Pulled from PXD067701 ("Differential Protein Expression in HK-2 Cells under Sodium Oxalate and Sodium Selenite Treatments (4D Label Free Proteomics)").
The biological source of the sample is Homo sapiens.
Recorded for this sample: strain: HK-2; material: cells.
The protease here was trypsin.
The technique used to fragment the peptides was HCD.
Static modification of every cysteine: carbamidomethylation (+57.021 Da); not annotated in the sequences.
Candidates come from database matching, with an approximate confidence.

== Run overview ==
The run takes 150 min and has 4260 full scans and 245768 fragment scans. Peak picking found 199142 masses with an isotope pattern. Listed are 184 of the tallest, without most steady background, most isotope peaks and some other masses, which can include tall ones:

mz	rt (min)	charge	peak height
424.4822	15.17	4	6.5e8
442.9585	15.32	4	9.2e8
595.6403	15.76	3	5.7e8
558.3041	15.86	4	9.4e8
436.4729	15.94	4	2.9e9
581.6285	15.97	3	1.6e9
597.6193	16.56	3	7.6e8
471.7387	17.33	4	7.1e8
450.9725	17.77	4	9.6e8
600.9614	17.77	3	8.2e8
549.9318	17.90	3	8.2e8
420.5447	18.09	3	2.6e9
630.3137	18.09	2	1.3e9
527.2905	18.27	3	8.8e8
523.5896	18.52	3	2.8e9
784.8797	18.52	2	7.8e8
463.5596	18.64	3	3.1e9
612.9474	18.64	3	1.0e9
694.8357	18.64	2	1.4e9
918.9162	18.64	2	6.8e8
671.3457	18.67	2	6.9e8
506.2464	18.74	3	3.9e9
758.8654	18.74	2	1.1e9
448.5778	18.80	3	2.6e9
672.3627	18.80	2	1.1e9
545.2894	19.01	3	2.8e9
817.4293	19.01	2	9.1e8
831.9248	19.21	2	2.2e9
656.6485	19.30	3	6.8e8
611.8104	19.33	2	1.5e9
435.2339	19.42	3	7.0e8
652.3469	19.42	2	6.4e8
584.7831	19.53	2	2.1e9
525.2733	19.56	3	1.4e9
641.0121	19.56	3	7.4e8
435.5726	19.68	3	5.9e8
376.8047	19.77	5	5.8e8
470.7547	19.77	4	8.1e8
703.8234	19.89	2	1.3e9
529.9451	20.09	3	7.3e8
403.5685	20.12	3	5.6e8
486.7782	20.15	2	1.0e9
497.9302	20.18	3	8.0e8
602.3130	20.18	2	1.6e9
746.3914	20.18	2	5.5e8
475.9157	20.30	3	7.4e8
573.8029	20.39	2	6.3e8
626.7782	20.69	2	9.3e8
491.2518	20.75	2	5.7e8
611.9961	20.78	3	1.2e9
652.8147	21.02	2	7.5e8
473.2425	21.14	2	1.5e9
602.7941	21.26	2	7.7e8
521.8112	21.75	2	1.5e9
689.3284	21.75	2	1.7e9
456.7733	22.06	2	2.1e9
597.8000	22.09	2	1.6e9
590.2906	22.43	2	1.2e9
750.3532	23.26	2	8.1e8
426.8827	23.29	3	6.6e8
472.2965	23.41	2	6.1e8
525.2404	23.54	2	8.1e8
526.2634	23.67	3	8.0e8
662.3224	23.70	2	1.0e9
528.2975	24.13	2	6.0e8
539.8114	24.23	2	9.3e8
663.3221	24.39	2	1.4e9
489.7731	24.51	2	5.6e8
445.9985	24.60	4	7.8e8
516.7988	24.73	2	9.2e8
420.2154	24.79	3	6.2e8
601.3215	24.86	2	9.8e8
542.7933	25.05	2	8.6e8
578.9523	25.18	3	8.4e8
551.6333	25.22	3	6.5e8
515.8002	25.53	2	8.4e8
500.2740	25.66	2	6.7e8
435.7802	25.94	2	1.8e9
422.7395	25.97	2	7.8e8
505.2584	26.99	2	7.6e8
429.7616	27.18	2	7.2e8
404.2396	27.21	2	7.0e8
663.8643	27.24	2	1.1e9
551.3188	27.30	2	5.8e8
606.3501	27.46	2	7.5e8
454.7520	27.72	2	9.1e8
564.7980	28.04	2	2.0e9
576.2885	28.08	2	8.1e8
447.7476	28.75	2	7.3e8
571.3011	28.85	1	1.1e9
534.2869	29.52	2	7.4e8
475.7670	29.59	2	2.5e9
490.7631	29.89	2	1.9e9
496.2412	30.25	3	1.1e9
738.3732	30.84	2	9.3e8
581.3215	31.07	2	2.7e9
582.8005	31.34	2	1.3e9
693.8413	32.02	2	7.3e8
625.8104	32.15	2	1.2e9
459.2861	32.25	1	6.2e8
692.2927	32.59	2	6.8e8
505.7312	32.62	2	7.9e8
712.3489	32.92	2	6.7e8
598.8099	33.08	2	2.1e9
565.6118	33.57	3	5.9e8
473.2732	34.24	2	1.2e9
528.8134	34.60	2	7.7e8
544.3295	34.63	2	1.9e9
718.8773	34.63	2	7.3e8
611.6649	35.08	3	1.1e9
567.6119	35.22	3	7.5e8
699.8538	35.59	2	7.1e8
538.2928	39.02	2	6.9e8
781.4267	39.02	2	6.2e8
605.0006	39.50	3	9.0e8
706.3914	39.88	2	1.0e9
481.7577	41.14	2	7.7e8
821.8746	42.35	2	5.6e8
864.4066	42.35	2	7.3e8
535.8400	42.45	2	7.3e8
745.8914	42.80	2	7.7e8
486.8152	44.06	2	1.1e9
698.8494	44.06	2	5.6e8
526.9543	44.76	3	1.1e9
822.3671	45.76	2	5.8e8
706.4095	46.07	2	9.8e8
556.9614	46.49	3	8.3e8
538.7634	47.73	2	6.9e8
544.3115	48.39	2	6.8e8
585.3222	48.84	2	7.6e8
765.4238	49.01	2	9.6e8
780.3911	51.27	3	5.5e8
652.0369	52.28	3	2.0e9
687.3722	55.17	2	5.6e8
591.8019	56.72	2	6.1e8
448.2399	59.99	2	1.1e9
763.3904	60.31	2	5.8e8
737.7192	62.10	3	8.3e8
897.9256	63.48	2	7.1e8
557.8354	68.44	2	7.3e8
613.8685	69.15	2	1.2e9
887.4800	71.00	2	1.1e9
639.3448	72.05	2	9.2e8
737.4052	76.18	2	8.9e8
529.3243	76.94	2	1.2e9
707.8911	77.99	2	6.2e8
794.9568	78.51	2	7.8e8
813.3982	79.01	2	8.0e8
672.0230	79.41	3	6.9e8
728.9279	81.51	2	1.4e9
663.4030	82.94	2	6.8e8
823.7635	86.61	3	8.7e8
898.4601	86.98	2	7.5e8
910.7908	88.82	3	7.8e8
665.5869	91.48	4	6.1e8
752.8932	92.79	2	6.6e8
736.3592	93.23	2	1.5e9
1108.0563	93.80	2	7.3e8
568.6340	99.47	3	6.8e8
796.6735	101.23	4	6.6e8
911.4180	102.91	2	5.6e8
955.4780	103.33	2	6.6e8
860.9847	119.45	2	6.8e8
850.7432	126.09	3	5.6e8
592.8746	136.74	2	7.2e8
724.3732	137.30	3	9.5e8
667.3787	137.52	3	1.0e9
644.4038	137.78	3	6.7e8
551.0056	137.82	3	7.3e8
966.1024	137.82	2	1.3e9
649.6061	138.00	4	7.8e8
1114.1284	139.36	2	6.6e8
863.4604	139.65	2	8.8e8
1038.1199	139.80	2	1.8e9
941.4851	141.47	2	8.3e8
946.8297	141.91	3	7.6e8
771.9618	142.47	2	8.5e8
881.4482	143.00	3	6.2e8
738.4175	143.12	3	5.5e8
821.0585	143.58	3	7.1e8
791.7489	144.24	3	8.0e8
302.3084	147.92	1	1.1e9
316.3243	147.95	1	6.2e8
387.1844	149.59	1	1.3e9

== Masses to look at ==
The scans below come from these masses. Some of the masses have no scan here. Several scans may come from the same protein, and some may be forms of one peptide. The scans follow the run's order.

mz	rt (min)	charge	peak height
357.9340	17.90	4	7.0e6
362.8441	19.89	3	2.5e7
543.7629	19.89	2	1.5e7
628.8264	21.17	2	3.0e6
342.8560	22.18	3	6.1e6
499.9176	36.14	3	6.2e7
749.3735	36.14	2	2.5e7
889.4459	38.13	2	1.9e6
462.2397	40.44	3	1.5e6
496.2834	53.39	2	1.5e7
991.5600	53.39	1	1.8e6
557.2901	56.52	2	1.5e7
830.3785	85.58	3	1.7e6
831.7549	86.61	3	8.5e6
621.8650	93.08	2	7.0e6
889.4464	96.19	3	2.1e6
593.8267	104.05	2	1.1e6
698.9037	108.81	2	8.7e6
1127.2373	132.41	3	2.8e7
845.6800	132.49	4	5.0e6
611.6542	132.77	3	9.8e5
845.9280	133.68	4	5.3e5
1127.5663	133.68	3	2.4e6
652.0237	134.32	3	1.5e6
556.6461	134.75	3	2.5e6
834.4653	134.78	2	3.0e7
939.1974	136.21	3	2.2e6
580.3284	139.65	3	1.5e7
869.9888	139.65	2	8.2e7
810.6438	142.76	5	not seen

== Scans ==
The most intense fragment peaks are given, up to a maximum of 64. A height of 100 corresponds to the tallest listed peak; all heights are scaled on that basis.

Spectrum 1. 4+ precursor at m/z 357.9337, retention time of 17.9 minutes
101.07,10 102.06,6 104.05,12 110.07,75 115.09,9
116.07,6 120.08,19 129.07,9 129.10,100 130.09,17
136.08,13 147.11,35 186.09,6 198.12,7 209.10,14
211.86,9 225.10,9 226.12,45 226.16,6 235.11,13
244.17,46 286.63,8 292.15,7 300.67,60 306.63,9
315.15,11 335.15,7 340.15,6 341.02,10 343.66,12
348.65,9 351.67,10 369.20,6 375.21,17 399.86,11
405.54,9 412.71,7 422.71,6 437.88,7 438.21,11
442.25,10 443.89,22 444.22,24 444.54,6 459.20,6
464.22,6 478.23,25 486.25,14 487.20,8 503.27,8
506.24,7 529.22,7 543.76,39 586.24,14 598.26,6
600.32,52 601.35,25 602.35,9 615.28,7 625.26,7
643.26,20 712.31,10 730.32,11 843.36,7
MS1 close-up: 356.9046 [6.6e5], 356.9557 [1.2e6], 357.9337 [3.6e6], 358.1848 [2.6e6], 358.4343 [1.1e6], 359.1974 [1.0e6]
Ion assignments: y1 147.11, y2 244.17, y3 375.21, y4 503.27, y5 600.32, y5 2+ 300.67, y6 2+ 369.20, y7 2+ 412.71, y8 2+ 486.25, y9 2+ 543.76, y10 3+ 405.54, y11 3+ 443.89, y1-H2O 129.10, y1-NH3 130.09, y2-H2O 226.16, y5-NH3 2+ 292.15, imm(Q) 101.07, imm(M) 104.05, imm(H) 110.07, imm(F) 120.08, y11 3+ 13C 444.22
Sequence: VDKDFSHPQMPK
Certainty: very high

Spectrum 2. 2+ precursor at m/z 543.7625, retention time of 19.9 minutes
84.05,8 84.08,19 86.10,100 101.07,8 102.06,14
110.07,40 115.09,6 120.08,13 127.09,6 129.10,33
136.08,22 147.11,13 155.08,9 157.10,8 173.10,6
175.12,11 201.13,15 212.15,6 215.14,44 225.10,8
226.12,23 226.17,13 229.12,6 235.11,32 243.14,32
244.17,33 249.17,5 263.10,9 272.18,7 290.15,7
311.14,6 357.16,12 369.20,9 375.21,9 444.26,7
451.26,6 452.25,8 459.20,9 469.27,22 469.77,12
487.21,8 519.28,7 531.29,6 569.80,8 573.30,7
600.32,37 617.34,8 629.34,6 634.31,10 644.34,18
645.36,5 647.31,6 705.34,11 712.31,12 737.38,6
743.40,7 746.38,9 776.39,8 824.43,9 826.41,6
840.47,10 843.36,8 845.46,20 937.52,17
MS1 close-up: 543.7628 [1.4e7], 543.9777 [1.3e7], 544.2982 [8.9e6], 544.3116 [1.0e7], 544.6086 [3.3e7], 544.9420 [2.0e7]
Relative to scan 1, this peptide measures about 342.20 Da lighter. Shared peaks include that scan's y1, y2, y3, y5 and y6 2+.
Ion assignments: y1 147.11, y2 244.17, y3 375.21, y5 600.32, y6 737.38, y6 2+ 369.20, y7 824.43, b2 263.10, b4 487.21, b6 712.31, b7 843.36, y1-H2O 129.10, a2 235.11, a4 459.20, int. PQM 357.16, imm(Q-NH3) 84.05, imm(K-NH3) 84.08, imm(Q) 101.07, imm(H) 110.07, imm(F) 120.08
Sequence: DFSHPQMPK
Certainty: very high

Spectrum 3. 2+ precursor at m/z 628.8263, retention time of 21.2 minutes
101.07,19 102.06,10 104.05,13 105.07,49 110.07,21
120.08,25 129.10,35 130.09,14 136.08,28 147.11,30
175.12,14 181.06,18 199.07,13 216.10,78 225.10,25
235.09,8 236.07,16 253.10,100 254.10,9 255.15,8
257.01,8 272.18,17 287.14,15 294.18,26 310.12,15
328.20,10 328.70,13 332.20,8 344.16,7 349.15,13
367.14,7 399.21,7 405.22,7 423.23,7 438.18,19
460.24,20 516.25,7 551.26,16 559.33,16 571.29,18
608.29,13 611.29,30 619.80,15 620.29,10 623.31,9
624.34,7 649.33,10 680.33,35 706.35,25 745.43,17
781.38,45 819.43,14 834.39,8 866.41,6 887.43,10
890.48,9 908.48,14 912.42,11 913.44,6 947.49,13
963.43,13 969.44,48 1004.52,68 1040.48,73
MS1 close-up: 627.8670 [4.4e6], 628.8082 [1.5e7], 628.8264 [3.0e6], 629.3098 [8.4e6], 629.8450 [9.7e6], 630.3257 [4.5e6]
Ion assignments: y1 147.11, y3 332.20, y6 559.33, y8 745.43, y9 908.48, b3 349.15, y1-H2O 129.10, y1-NH3 130.09, y9-H2O 890.48, imm(Q) 101.07, imm(Y) 136.08
Sequence: YGQYSVGGIGQK
Certainty: moderate

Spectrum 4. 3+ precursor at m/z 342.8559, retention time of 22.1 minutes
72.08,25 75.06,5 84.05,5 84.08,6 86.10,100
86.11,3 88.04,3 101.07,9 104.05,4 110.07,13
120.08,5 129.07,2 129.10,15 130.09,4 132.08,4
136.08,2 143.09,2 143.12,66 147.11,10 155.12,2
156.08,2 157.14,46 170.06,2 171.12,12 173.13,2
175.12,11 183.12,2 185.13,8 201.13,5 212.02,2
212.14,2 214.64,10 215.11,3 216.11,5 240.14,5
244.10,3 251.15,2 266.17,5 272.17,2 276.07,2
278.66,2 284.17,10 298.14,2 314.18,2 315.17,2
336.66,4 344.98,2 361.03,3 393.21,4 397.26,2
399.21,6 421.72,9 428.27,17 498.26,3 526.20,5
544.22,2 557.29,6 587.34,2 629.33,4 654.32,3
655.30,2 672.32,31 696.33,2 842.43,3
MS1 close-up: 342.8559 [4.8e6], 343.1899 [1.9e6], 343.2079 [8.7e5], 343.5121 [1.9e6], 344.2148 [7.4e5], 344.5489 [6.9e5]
Ion assignments: y1 147.11, y2 284.17, y3 397.26, y4 557.29, y5 672.32, y5 2+ 336.66, y6 2+ 393.21, y7 842.43, y7 2+ 421.72, b2 185.13, y1-H2O 129.10, y1-NH3 130.09, y2-H2O 266.17, y5-H2O 654.32, y5-NH3 655.30, a2 157.14, int. LG-CO 143.12, int. LG 171.12, int. LH 251.15, int. DC 276.07, imm(K-NH3) 84.08, imm(L/I) 86.10, imm(D) 88.04, imm(H) 110.07
Sequence: ALGIDCLHK
Certainty: very high

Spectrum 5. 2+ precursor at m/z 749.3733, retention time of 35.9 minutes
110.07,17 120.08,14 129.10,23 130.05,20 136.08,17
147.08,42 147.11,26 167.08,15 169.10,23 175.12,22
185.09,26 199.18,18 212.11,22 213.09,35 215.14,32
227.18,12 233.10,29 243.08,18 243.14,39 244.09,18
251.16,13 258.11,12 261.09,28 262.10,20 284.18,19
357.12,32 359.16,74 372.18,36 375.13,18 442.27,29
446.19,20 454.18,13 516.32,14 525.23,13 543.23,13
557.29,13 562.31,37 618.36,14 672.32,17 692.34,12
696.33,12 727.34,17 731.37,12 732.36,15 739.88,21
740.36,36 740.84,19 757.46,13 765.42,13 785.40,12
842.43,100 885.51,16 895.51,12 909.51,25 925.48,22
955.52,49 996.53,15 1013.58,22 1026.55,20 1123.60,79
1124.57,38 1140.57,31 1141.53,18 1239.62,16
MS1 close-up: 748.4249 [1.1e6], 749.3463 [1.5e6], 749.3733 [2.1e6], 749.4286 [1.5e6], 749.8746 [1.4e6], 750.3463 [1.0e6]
Relative to scan 4, the neutral mass is about 471.19 Da heavier. Recurring here: that scan's y1, y2, y4, y5 and y7.
Ion assignments: y1 147.11, y2 284.18, y4 557.29, y5 672.32, y6 785.40, y7 842.43, y8 955.52, y9 1026.55, y10 1123.60, y10 2+ 562.31, b2 261.09, b3 375.13, b5 543.23, y1-H2O 129.10, b2-H2O 243.08, b3-H2O 357.12, b4-H2O 454.18, a2 233.10, precursor-H2O 2+ 740.36, precursor-NH3 2+ 740.84, imm(H) 110.07
Sequence: EMNPALGIDCLHK
Certainty: very high

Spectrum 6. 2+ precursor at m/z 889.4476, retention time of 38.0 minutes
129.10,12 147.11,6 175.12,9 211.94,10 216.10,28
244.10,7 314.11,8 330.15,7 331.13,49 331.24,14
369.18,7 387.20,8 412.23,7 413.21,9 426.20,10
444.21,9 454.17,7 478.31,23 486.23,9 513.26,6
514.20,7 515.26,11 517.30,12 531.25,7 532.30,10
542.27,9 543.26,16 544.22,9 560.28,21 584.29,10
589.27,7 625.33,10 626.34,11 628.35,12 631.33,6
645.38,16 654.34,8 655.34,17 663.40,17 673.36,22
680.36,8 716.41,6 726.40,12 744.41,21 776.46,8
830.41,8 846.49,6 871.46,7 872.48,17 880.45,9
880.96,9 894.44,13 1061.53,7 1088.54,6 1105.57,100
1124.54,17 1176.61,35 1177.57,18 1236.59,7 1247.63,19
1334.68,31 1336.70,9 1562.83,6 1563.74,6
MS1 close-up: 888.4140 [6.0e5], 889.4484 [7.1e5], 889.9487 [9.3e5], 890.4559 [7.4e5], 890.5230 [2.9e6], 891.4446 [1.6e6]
Ion assignments: y1 147.11, y4 517.30, y5 680.36, y9 1105.57, y10 1176.61, y11 1247.63, y12 1334.68, b2 216.10, b3 331.13, b4 444.21, b5 531.25, y1-H2O 129.10, y3-NH3 387.20, y9-NH3 1088.54, b3-NH3 314.11, b4-H2O 426.20, precursor-H2O 2+ 880.45, int. APAE 369.18, int. PAEQY 589.27
Sequence: SQDLSAAPAEQYLQEK
Certainty: very high

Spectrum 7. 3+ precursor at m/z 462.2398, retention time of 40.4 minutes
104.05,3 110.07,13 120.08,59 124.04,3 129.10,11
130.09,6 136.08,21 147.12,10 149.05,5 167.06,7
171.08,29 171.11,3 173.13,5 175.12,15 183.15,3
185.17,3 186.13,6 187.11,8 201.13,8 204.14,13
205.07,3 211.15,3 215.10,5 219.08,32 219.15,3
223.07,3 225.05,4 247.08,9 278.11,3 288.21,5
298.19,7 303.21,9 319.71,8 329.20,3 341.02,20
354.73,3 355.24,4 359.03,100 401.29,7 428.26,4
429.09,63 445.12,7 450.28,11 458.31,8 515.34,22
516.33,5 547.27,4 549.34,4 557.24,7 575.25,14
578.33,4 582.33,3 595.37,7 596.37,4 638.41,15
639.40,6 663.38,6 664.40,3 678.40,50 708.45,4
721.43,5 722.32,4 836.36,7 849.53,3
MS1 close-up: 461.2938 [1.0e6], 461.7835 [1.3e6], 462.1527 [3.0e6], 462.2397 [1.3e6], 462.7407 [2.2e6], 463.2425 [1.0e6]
Ion assignments: y1 147.12, y2 204.14, y3 303.21, y4 450.28, y5 549.34, b5 575.25, b6 722.32, b7 836.36, y1-H2O 129.10, y1-NH3 130.09, y2-H2O 186.13, y2-NH3 187.11, b5-H2O 557.24, imm(F) 120.08
Sequence: DRDSTFNVFVGK
Certainty: very high

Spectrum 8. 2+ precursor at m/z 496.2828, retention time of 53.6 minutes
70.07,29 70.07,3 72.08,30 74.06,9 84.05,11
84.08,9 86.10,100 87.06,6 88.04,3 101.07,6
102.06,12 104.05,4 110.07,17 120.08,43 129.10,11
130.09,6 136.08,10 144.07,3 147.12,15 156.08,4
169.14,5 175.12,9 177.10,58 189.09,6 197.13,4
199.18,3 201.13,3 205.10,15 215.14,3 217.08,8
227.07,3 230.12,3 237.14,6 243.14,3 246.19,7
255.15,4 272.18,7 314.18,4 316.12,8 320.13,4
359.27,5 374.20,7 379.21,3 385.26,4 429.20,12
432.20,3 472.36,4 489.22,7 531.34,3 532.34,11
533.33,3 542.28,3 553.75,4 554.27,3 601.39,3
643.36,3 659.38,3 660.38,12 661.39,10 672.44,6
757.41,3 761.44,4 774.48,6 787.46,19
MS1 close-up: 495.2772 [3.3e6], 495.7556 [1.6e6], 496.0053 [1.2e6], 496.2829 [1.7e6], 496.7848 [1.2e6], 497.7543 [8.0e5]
Ion assignments: y1 147.12, y2 246.19, y3 359.27, y4 472.36, y5 601.39, y6 672.44, y7 787.46, b2 205.10, b3 320.13, y1-H2O 129.10, y1-NH3 130.09, a2 177.10, int. EL-CO 215.14, int. EL 243.14, int. AEL 314.18, int. DAE 316.12, int. DAEL 429.20, imm(V) 72.08, imm(E-H2O) 84.05, imm(K-NH3) 84.08, imm(L/I) 86.10, imm(D) 88.04, imm(E) 102.06, imm(F) 120.08
Sequence: GFDAELIVK
Certainty: very high

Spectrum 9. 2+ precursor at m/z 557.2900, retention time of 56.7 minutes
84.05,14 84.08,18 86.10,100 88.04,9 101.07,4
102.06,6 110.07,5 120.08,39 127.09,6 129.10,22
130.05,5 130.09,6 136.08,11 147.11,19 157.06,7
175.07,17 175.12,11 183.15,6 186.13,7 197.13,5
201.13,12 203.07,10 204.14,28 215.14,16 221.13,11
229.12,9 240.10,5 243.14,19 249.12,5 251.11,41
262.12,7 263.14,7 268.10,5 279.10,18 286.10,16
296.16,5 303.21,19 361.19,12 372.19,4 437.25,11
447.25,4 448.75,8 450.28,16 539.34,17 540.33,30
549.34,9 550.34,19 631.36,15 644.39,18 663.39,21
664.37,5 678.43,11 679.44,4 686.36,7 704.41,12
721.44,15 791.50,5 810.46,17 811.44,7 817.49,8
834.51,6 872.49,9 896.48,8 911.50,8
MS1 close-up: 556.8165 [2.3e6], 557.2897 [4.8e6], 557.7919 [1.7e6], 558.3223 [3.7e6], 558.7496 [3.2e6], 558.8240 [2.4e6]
Against scan 7, this peptide measures about 271.13 Da lighter. Shared peaks include that scan's y1, y2, y3, y4 and y5.
Ion assignments: y1 147.11, y2 204.14, y3 303.21, y4 450.28, y5 549.34, y6 663.39, y7 810.46, y8 911.50, b2 203.07, y1-H2O 129.10, y1-NH3 130.09, y2-H2O 186.13, y8-H2O 2+ 447.25, b3-H2O 286.10, a1 88.04, a2 175.07, int. FNV 361.19, imm(K-NH3) 84.08, imm(F) 120.08
Sequence: DSTFNVFVGK
Certainty: very high

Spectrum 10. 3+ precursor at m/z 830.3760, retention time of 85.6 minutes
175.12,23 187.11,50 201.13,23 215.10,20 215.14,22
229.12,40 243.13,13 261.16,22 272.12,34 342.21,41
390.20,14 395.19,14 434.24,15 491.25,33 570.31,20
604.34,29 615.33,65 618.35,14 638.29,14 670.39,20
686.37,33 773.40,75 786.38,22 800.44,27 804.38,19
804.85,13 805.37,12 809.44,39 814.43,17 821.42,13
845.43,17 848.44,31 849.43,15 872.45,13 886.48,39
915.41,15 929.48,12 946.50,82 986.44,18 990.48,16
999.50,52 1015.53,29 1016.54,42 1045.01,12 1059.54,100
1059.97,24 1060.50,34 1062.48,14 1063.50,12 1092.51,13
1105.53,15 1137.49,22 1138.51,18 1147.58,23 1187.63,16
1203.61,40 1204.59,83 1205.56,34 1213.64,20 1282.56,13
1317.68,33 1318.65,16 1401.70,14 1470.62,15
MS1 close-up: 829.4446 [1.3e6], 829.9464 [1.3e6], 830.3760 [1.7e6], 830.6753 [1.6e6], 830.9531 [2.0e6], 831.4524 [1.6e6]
Ion assignments: y1 175.12, y6 786.38, y7 915.41, y8 1062.48, y10 1282.56, y12 1470.62, y19 2+ 1137.49, b2 215.10, b3 272.12, a2 187.11
Sequence: DVGVFTFDHGMGYFESCNIHR picked at isotope +1
Certainty: high

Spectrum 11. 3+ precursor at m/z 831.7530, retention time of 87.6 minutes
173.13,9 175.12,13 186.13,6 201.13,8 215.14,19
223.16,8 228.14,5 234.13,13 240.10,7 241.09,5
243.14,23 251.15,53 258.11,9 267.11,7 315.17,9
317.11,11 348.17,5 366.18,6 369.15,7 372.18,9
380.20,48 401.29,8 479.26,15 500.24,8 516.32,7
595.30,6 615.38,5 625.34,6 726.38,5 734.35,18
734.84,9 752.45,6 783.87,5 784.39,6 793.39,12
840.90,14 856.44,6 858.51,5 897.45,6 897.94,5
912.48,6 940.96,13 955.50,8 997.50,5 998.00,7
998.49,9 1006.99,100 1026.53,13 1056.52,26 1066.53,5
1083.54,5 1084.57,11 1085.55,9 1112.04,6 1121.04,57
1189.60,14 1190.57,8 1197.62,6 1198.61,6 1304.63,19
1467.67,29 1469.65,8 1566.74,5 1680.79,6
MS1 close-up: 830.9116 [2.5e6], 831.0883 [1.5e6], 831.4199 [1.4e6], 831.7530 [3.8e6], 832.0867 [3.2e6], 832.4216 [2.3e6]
Ion assignments: y1 175.12, y3 401.29, y4 516.32, y5 615.38, y6 752.45, y7 912.48, y9 2+ 595.30, y11 2+ 734.35, y12 1566.74, y12 2+ 783.87, y13 1680.79, y13 2+ 840.90, y14 2+ 897.45, y15 2+ 940.96, y16 2+ 997.50, y19 2+ 1190.57, b2 243.14, b3 372.18, b4 500.24, b9 1026.53, b10 1189.60, b11 1304.63, b12 1467.67, a2 215.14, int. SIN 315.17, y16 2+ 13C 998.00
Sequence: LEEQLSINVYDYNCHVDLIR
Certainty: very high

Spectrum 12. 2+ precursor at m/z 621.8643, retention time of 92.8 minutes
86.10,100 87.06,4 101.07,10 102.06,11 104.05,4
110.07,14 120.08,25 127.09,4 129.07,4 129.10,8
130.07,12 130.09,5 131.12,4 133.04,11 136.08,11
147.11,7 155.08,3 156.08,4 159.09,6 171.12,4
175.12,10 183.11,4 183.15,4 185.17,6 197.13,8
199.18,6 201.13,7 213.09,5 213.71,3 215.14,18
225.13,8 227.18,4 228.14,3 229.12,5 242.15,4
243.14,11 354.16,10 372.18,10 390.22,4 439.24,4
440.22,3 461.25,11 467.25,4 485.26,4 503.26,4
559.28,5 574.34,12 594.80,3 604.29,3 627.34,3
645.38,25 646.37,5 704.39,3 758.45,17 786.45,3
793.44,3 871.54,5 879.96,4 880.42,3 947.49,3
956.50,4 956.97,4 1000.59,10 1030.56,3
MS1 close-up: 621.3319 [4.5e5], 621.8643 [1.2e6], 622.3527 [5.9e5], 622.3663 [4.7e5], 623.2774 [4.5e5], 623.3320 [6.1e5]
Ion assignments: y1 175.12, y4 390.22, y5 461.25, y6 574.34, y7 645.38, y8 758.45, y9 871.54, y10 1000.59, b2 243.14, b3 372.18, b2-H2O 225.13, b4-H2O 467.25, a1 102.06, a2 215.14, int. LI-CO 199.18, int. LI 227.18, imm(L/I) 86.10
Sequence: EIELIAIATGGR
Certainty: very high

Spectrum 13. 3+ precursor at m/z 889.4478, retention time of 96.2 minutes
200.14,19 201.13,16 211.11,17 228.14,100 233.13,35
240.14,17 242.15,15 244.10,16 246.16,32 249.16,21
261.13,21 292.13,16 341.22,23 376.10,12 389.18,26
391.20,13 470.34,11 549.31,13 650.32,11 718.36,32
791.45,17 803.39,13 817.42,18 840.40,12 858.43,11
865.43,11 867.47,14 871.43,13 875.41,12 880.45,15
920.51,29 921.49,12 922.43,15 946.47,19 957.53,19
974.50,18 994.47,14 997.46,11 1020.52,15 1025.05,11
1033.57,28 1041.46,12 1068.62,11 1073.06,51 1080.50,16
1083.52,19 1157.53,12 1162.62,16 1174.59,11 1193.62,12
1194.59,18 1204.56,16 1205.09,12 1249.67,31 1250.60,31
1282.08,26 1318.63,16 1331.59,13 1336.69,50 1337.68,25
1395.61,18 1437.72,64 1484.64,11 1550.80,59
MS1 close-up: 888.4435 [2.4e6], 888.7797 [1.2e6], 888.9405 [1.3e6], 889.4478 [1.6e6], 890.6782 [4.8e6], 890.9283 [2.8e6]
Ion assignments: nothing assigned
Sequence: unassigned

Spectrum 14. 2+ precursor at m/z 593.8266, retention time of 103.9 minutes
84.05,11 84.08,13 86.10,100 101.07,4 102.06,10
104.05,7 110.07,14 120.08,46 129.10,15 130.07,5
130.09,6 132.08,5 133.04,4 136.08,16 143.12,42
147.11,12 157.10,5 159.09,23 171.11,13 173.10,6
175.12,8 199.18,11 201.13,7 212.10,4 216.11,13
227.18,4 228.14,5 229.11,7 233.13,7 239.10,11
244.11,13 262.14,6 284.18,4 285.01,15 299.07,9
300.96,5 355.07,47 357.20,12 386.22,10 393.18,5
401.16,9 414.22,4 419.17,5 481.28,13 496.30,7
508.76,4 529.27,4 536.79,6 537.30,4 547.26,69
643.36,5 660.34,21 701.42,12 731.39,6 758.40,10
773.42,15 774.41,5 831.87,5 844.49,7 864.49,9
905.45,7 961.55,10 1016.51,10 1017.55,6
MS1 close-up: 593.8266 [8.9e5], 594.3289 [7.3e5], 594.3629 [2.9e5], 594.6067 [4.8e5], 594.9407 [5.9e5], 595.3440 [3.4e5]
Ion assignments: y1 147.11, y2 262.14, y3 393.18, y5 547.26, y6 660.34, y7 773.42, y9 1016.51, y9 2+ 508.76, b2 171.11, b3 228.14, b4 414.22, y1-H2O 129.10, y1-NH3 130.09, a2 143.12, a4 386.22, int. LI-CO 199.18, int. GW-CO 216.11, int. LI 227.18, int. GW 244.11, int. IGW 357.20, imm(K-NH3) 84.08, imm(L/I) 86.10, imm(M) 104.05, imm(W) 159.09
Sequence: GIGWLIPGMDK
Certainty: very high

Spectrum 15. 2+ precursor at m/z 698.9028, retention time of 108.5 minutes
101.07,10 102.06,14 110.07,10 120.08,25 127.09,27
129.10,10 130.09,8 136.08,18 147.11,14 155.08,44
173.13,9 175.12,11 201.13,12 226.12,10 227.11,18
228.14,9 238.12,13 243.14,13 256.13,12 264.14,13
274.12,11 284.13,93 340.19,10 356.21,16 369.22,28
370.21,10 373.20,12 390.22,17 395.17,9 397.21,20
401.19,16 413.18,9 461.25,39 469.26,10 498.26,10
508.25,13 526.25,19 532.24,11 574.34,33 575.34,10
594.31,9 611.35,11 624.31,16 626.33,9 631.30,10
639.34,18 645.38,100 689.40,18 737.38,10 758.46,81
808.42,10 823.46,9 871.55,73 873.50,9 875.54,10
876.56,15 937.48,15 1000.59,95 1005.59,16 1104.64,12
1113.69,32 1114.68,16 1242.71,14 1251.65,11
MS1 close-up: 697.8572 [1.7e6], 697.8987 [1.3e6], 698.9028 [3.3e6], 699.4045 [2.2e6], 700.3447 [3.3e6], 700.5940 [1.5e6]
Compared with scan 12, this peptide measures about 154.08 Da heavier. The peaks in common include scan 12's y1, y4, y5, y6, y7, y8, y9 and y10. Shifted by that mass: that scan's b2 to 397.21 (b4 here), b3 to 526.25 (b5 here).
Ion assignments: y1 175.12, y4 390.22, y5 461.25, y6 574.34, y7 645.38, y8 758.46, y9 871.55, y10 1000.59, y11 1113.69, y12 1242.71, b2 155.08, b3 284.13, b4 397.21, b5 526.25, b6 639.34, b8 823.46, b5-H2O 508.25, a2 127.09, a3 256.13, a4 369.22, a5 498.26, a6 611.35, int. PE 227.11, int. EI 243.14, int. PEI 340.19, imm(E) 102.06
Sequence: GPEIELIAIATGGR
Certainty: very high

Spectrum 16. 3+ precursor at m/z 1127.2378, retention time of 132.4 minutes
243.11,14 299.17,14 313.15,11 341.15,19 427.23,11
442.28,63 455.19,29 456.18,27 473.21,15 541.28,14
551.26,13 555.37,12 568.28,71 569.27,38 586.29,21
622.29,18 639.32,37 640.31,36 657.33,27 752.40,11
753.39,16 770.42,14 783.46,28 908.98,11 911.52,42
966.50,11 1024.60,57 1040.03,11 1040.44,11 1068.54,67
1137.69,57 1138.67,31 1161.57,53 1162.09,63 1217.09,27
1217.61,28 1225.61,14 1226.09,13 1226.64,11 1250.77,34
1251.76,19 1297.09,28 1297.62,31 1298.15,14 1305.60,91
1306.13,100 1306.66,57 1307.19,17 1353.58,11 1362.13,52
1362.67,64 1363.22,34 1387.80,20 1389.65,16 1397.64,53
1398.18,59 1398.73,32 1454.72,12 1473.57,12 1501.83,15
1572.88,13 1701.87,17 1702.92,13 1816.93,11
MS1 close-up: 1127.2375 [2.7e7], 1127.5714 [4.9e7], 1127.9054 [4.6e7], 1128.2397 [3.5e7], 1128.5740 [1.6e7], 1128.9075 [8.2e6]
Ion assignments: y4 442.28, y7 783.46, y8 911.52, y9 1024.60, y10 1137.69, y11 1250.77, y12 1387.80, y14 1572.88, y16 1816.93, y16 2+ 908.98, y17 2+ 966.50, y18 2+ 1040.03, y19 2+ 1068.54, y20 2+ 1161.57, y21 2+ 1225.61, b6 586.29, b7 657.33, y21-NH3 2+ 1217.09, b4-H2O 341.15, b5-H2O 455.19, b6-H2O 568.28, b7-H2O 639.32, b8-H2O 752.40, b8-NH3 753.39, b22-H2O 2+ 1226.09, int. QN 243.11
Sequence: ETGANLAICQWGFDDEANHLLLQNNLPAVR
Certainty: very high

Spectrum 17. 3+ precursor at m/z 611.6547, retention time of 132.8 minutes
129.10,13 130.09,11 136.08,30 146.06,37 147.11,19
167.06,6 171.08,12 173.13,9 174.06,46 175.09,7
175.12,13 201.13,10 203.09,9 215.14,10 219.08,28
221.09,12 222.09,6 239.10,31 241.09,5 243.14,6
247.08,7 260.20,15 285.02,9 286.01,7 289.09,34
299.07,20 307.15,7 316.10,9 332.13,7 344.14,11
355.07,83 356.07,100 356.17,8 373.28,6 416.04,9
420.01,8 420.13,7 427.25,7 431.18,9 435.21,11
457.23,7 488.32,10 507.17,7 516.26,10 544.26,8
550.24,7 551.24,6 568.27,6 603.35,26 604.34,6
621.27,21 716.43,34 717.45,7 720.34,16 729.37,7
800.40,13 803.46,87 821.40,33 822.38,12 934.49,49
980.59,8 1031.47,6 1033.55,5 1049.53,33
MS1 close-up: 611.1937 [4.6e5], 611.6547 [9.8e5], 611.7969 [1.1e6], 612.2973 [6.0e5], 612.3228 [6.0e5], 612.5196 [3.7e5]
Ion assignments: y1 175.12, y3 435.21, y4 550.24, y5 621.27, y6 720.34, y7 821.40, y8 934.49, y9 1033.55, b2 203.09, b3 332.13, b5 516.26, b7 729.37, b8 800.40, a2 175.09
Sequence: MAEIAVNAVLTVADMER
Certainty: high

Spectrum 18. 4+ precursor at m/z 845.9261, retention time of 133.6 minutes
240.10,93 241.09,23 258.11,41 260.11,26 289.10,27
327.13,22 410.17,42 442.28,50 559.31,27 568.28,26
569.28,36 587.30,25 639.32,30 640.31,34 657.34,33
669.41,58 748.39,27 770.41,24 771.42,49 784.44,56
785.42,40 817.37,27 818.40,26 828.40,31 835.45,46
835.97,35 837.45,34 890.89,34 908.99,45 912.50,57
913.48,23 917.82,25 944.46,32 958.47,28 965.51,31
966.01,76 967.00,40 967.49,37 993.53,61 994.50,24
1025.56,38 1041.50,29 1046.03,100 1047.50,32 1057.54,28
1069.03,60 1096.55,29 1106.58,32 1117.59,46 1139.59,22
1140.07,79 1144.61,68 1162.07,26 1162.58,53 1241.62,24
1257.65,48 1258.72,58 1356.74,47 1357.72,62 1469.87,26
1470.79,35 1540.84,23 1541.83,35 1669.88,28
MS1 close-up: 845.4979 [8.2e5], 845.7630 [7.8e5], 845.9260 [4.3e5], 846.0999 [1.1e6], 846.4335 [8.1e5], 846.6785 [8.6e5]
Against scan 16, this peptide measures about 0.98 Da heavier. Recurring here: scan 16's b7 and y4. Moved by the same mass, divided by the ion's charge: that scan's y7 to 784.44, y8 to 912.50, y17 2+ to 967.00, y20 2+ to 1162.07.
Ion assignments: y4 442.28, y6 669.41, y7 784.44, y8 912.50, y17 2+ 967.00, y20 2+ 1162.07, b7 657.34, b8 770.41, y17-NH3 2+ 958.47, b6-H2O 568.28, b7-H2O 639.32, b7-NH3 640.31, y20 2+ 13C 1162.58
Sequence: ETGANLAICQWGFDDEANHLLLQN[+0.9840]NLPAVR
Certainty: high

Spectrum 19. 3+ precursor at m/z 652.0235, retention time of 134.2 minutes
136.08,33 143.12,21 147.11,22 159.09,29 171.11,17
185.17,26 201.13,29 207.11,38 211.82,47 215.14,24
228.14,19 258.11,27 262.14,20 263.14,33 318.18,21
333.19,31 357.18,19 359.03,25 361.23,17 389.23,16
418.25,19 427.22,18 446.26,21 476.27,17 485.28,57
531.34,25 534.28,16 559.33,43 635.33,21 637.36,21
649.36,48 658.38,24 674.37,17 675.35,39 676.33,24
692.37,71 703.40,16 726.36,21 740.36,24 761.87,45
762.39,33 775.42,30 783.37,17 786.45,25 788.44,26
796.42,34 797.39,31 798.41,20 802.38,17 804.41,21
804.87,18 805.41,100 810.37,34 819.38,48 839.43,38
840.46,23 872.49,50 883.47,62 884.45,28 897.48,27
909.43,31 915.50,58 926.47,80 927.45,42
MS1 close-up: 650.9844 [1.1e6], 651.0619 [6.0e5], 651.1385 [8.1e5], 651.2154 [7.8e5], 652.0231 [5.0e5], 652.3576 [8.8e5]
Ion assignments: y1 147.11, y2 262.14, y4 534.28, y5 635.33, y6 692.37, y7 839.43, y8 926.47, b2 171.11, b3 318.18, b4 389.23, b6 559.33, b7 658.38, b8 786.45, b9 915.50, y6-NH3 675.35, y8-NH3 909.43, y16-H2O 2+ 883.47, b9-H2O 897.48, a2 143.12
Sequence: LGFAGLVQEISFGTTK[+43.0058]DK
Certainty: high

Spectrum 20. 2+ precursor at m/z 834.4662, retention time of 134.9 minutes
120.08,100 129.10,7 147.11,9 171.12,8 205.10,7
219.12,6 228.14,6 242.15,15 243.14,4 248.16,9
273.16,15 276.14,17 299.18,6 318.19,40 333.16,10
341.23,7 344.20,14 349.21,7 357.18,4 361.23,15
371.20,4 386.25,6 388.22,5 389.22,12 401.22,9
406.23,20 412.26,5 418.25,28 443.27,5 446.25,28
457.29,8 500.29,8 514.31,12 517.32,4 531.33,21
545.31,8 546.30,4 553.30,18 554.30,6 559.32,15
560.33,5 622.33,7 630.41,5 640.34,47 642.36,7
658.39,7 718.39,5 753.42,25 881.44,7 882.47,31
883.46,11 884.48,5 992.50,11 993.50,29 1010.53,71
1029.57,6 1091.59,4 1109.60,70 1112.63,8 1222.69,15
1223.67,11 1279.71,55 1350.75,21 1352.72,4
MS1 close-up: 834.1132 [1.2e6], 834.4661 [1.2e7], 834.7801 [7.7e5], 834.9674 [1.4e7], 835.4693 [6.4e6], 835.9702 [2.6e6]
Compared with scan 19, the neutral mass is about 286.13 Da lighter. Shared peaks include that scan's b2, b3, b4 and b6. Shifted by that mass: scan 19's y6 to 406.23 (y4 here), y7 to 553.30 (y5 here), y8 to 640.34 (y6 here).
Ion assignments: y2 248.16, y3 349.21, y4 406.23, y5 553.30, y6 640.34, y7 753.42, y8 882.47, y9 1010.53, y10 1109.60, y11 1222.69, y12 1279.71, y13 1350.75, b2 171.12, b3 318.19, b4 389.22, b5 446.25, b6 559.32, y1-H2O 129.10, y4-H2O 388.22, y6-H2O 622.33, y9-H2O 992.50, y9-NH3 993.50, y10-H2O 1091.59, y10-H2O 2+ 546.30, a4 361.23, a5 418.25, a6 531.33, int. GF 205.10, int. FA 219.12, int. VQ 228.14, int. AGL 242.15, int. GFA 276.14, int. GFAG 333.16, int. LVQ 341.23, int. VQE 357.18, imm(F) 120.08
Sequence: LGFAGLVQEISFGTTK
Certainty: very high

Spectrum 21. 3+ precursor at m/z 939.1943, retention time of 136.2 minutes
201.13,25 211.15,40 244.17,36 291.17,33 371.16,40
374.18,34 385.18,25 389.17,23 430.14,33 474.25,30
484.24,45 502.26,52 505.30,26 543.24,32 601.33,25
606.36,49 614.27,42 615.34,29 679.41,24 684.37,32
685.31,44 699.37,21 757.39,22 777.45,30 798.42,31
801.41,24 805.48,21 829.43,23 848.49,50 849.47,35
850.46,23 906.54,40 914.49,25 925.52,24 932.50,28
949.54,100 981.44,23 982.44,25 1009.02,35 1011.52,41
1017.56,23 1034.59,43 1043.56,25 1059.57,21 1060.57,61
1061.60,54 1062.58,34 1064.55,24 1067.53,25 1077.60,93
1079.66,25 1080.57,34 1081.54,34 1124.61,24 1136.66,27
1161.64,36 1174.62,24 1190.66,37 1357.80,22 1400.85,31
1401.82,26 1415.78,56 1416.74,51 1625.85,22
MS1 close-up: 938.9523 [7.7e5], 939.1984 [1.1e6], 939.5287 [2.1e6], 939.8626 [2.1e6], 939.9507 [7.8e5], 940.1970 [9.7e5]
Ion assignments: y3 291.17, y5 505.30, y6 606.36, y7 777.45, y8 848.49, y9 949.54, y10 1077.60, y11 1190.66, b2 201.13, b5 502.26, b6 615.34, b8 829.43, b15 1625.85, y9-NH3 932.50, y10-H2O 1059.57, y10-NH3 1060.57, b5-H2O 484.24, b13-H2O 2+ 699.37
Sequence: ISDSVLVDIKDTEPLIQTAK[+43.0058]TTLGSK
Certainty: low

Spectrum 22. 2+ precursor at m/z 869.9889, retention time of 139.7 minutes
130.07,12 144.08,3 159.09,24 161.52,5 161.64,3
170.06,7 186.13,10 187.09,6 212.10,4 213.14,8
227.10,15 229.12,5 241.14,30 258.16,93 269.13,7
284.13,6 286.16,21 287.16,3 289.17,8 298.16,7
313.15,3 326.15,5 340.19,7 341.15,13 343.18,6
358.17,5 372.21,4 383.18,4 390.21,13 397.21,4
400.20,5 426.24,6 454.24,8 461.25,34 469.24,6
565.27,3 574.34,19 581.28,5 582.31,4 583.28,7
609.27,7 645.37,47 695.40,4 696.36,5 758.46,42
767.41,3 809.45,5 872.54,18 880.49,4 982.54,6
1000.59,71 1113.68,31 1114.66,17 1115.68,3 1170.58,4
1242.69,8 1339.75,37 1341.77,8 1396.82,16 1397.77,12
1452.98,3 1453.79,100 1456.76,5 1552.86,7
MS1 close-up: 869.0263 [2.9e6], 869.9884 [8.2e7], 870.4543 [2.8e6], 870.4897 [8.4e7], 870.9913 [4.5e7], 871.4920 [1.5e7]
Against scan 15, the neutral mass is about 342.17 Da heavier. Shared peaks include that scan's y4, y5, y6, y7, y8, y10, y11 and y12.
Ion assignments: y3 289.17, y4 390.21, y5 461.25, y6 574.34, y7 645.37, y8 758.46, y10 1000.59, y11 1113.68, y12 1242.69, y13 1339.75, y14 1396.82, y15 1453.79, y16 1552.86, b2 286.16, b3 343.18, b4 400.20, y4-H2O 372.21, a2 258.16, int. GGP 212.10, int. PE 227.10, int. GPE 284.13, int. PEI 340.19, int. GGPE 341.15, int. PEIE 469.24, imm(W) 159.09
Sequence: WVGGPEIELIAIATGGR
Certainty: very high

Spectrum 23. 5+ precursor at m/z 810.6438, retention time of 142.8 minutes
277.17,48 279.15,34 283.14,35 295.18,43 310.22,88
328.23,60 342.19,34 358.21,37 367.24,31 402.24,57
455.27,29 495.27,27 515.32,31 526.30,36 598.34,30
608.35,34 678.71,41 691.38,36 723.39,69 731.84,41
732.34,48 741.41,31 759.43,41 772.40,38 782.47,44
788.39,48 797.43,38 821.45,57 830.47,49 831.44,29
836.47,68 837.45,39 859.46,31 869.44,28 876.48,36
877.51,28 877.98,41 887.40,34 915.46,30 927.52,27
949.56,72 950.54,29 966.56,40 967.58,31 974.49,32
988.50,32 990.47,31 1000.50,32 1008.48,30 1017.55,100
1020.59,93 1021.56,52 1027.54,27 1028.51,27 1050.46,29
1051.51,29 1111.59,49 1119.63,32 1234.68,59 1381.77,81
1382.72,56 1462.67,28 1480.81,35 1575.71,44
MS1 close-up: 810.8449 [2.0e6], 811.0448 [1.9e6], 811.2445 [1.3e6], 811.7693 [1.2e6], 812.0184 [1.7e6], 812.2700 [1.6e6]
Ion assignments: y3 358.21, y4 495.27, y5 608.35, y7 836.47, y8 949.56, y9 1020.59, y10 1119.63, y11 1234.68, y12 1381.77, y12 2+ 691.38, y13 1480.81, y16 2+ 876.48, y19 2+ 1017.55, y19 3+ 678.71, y22 3+ 797.43, y29 3+ 1028.51, b3 328.23, b7 782.47, b3-H2O 310.22, int. IPPF 455.27, int. PPFLA 526.30
Sequence: IITIPPFLAYGEDGDGKDIPGQASLVFDVALLDLHNPK
Certainty: high

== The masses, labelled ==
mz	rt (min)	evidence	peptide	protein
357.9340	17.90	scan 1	VDKDFSHPQMPK	CCT5
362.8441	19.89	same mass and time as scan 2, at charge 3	DFSHPQMPK	CCT5
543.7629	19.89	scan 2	DFSHPQMPK	CCT5
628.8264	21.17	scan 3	YGQYSVGGIGQK (uncertain)	SART3, if the peptide is right
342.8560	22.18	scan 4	ALGIDCLHK	CCT5
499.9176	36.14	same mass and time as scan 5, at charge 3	EMNPALGIDCLHK	CCT5
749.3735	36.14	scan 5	EMNPALGIDCLHK	CCT5
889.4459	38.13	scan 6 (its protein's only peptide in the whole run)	SQDLSAAPAEQYLQEK	FBXO11 (rests on one peptide)
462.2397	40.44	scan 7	DRDSTFNVFVGK	FKBP9
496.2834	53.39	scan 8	GFDAELIVK	FKBP9 (or a close relative)
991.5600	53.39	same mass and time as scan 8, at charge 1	GFDAELIVK	FKBP9 (or a close relative)
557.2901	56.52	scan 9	DSTFNVFVGK	FKBP9
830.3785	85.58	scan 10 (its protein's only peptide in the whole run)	DVGVFTFDHGMGYFESCNIHR picked at isotope +1	FBXO11 (rests on one peptide)
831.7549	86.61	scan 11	LEEQLSINVYDYNCHVDLIR	SART3
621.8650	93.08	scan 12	EIELIAIATGGR	CCT5
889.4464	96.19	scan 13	unknown	-
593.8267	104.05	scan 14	GIGWLIPGMDK	FKBP9
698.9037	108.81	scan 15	GPEIELIAIATGGR	CCT5
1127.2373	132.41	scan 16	ETGANLAICQWGFDDEANHLLLQNNLPAVR	CCT5
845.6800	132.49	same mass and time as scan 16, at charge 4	ETGANLAICQWGFDDEANHLLLQNNLPAVR	CCT5
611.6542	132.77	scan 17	MAEIAVNAVLTVADMER	CCT5
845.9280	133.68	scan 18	ETGANLAICQWGFDDEANHLLLQN[+0.9840]NLPAVR	CCT5
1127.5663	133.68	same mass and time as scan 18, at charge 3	ETGANLAICQWGFDDEANHLLLQN[+0.9840]NLPAVR	CCT5
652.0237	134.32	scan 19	LGFAGLVQEISFGTTK[+43.0058]DK	CCT5
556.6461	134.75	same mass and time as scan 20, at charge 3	LGFAGLVQEISFGTTK	CCT5
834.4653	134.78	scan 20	LGFAGLVQEISFGTTK	CCT5
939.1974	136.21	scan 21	ISDSVLVDIKDTEPLIQTAK[+43.0058]TTLGSK (only a guess)	CCT5, if the peptide is right
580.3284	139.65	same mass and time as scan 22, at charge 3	WVGGPEIELIAIATGGR	CCT5
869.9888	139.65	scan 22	WVGGPEIELIAIATGGR	CCT5
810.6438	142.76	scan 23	IITIPPFLAYGEDGDGKDIPGQASLVFDVALLDLHNPK	FKBP9

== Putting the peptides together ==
- Scans 1, 2, 4, 5, 12, 15, 16, 17, 18, 19, 20 and 22: 11 peptides of T-complex protein 1 subunit epsilon (CCT5, P48643). These scans cover residues 185-201, 230-241, 294-340, 353-370 and 484-496 of its 541 residues. Scan 21 may belong here too.
- Scans 6 and 10: 2 peptides of F-box only protein 11 (FBXO11, Q86XK2). These scans cover residues 143-158 and 456-476 of its 927 residues.
- Scans 7, 8, 9, 14 and 23: 5 peptides of Peptidyl-prolyl cis-trans isomerase FKBP9 (FKBP9, O95302). These scans cover residues 76-87, 198-208, 220-257 and 531-539 of its 570 residues. 1 of the peptides could also come from a close relative.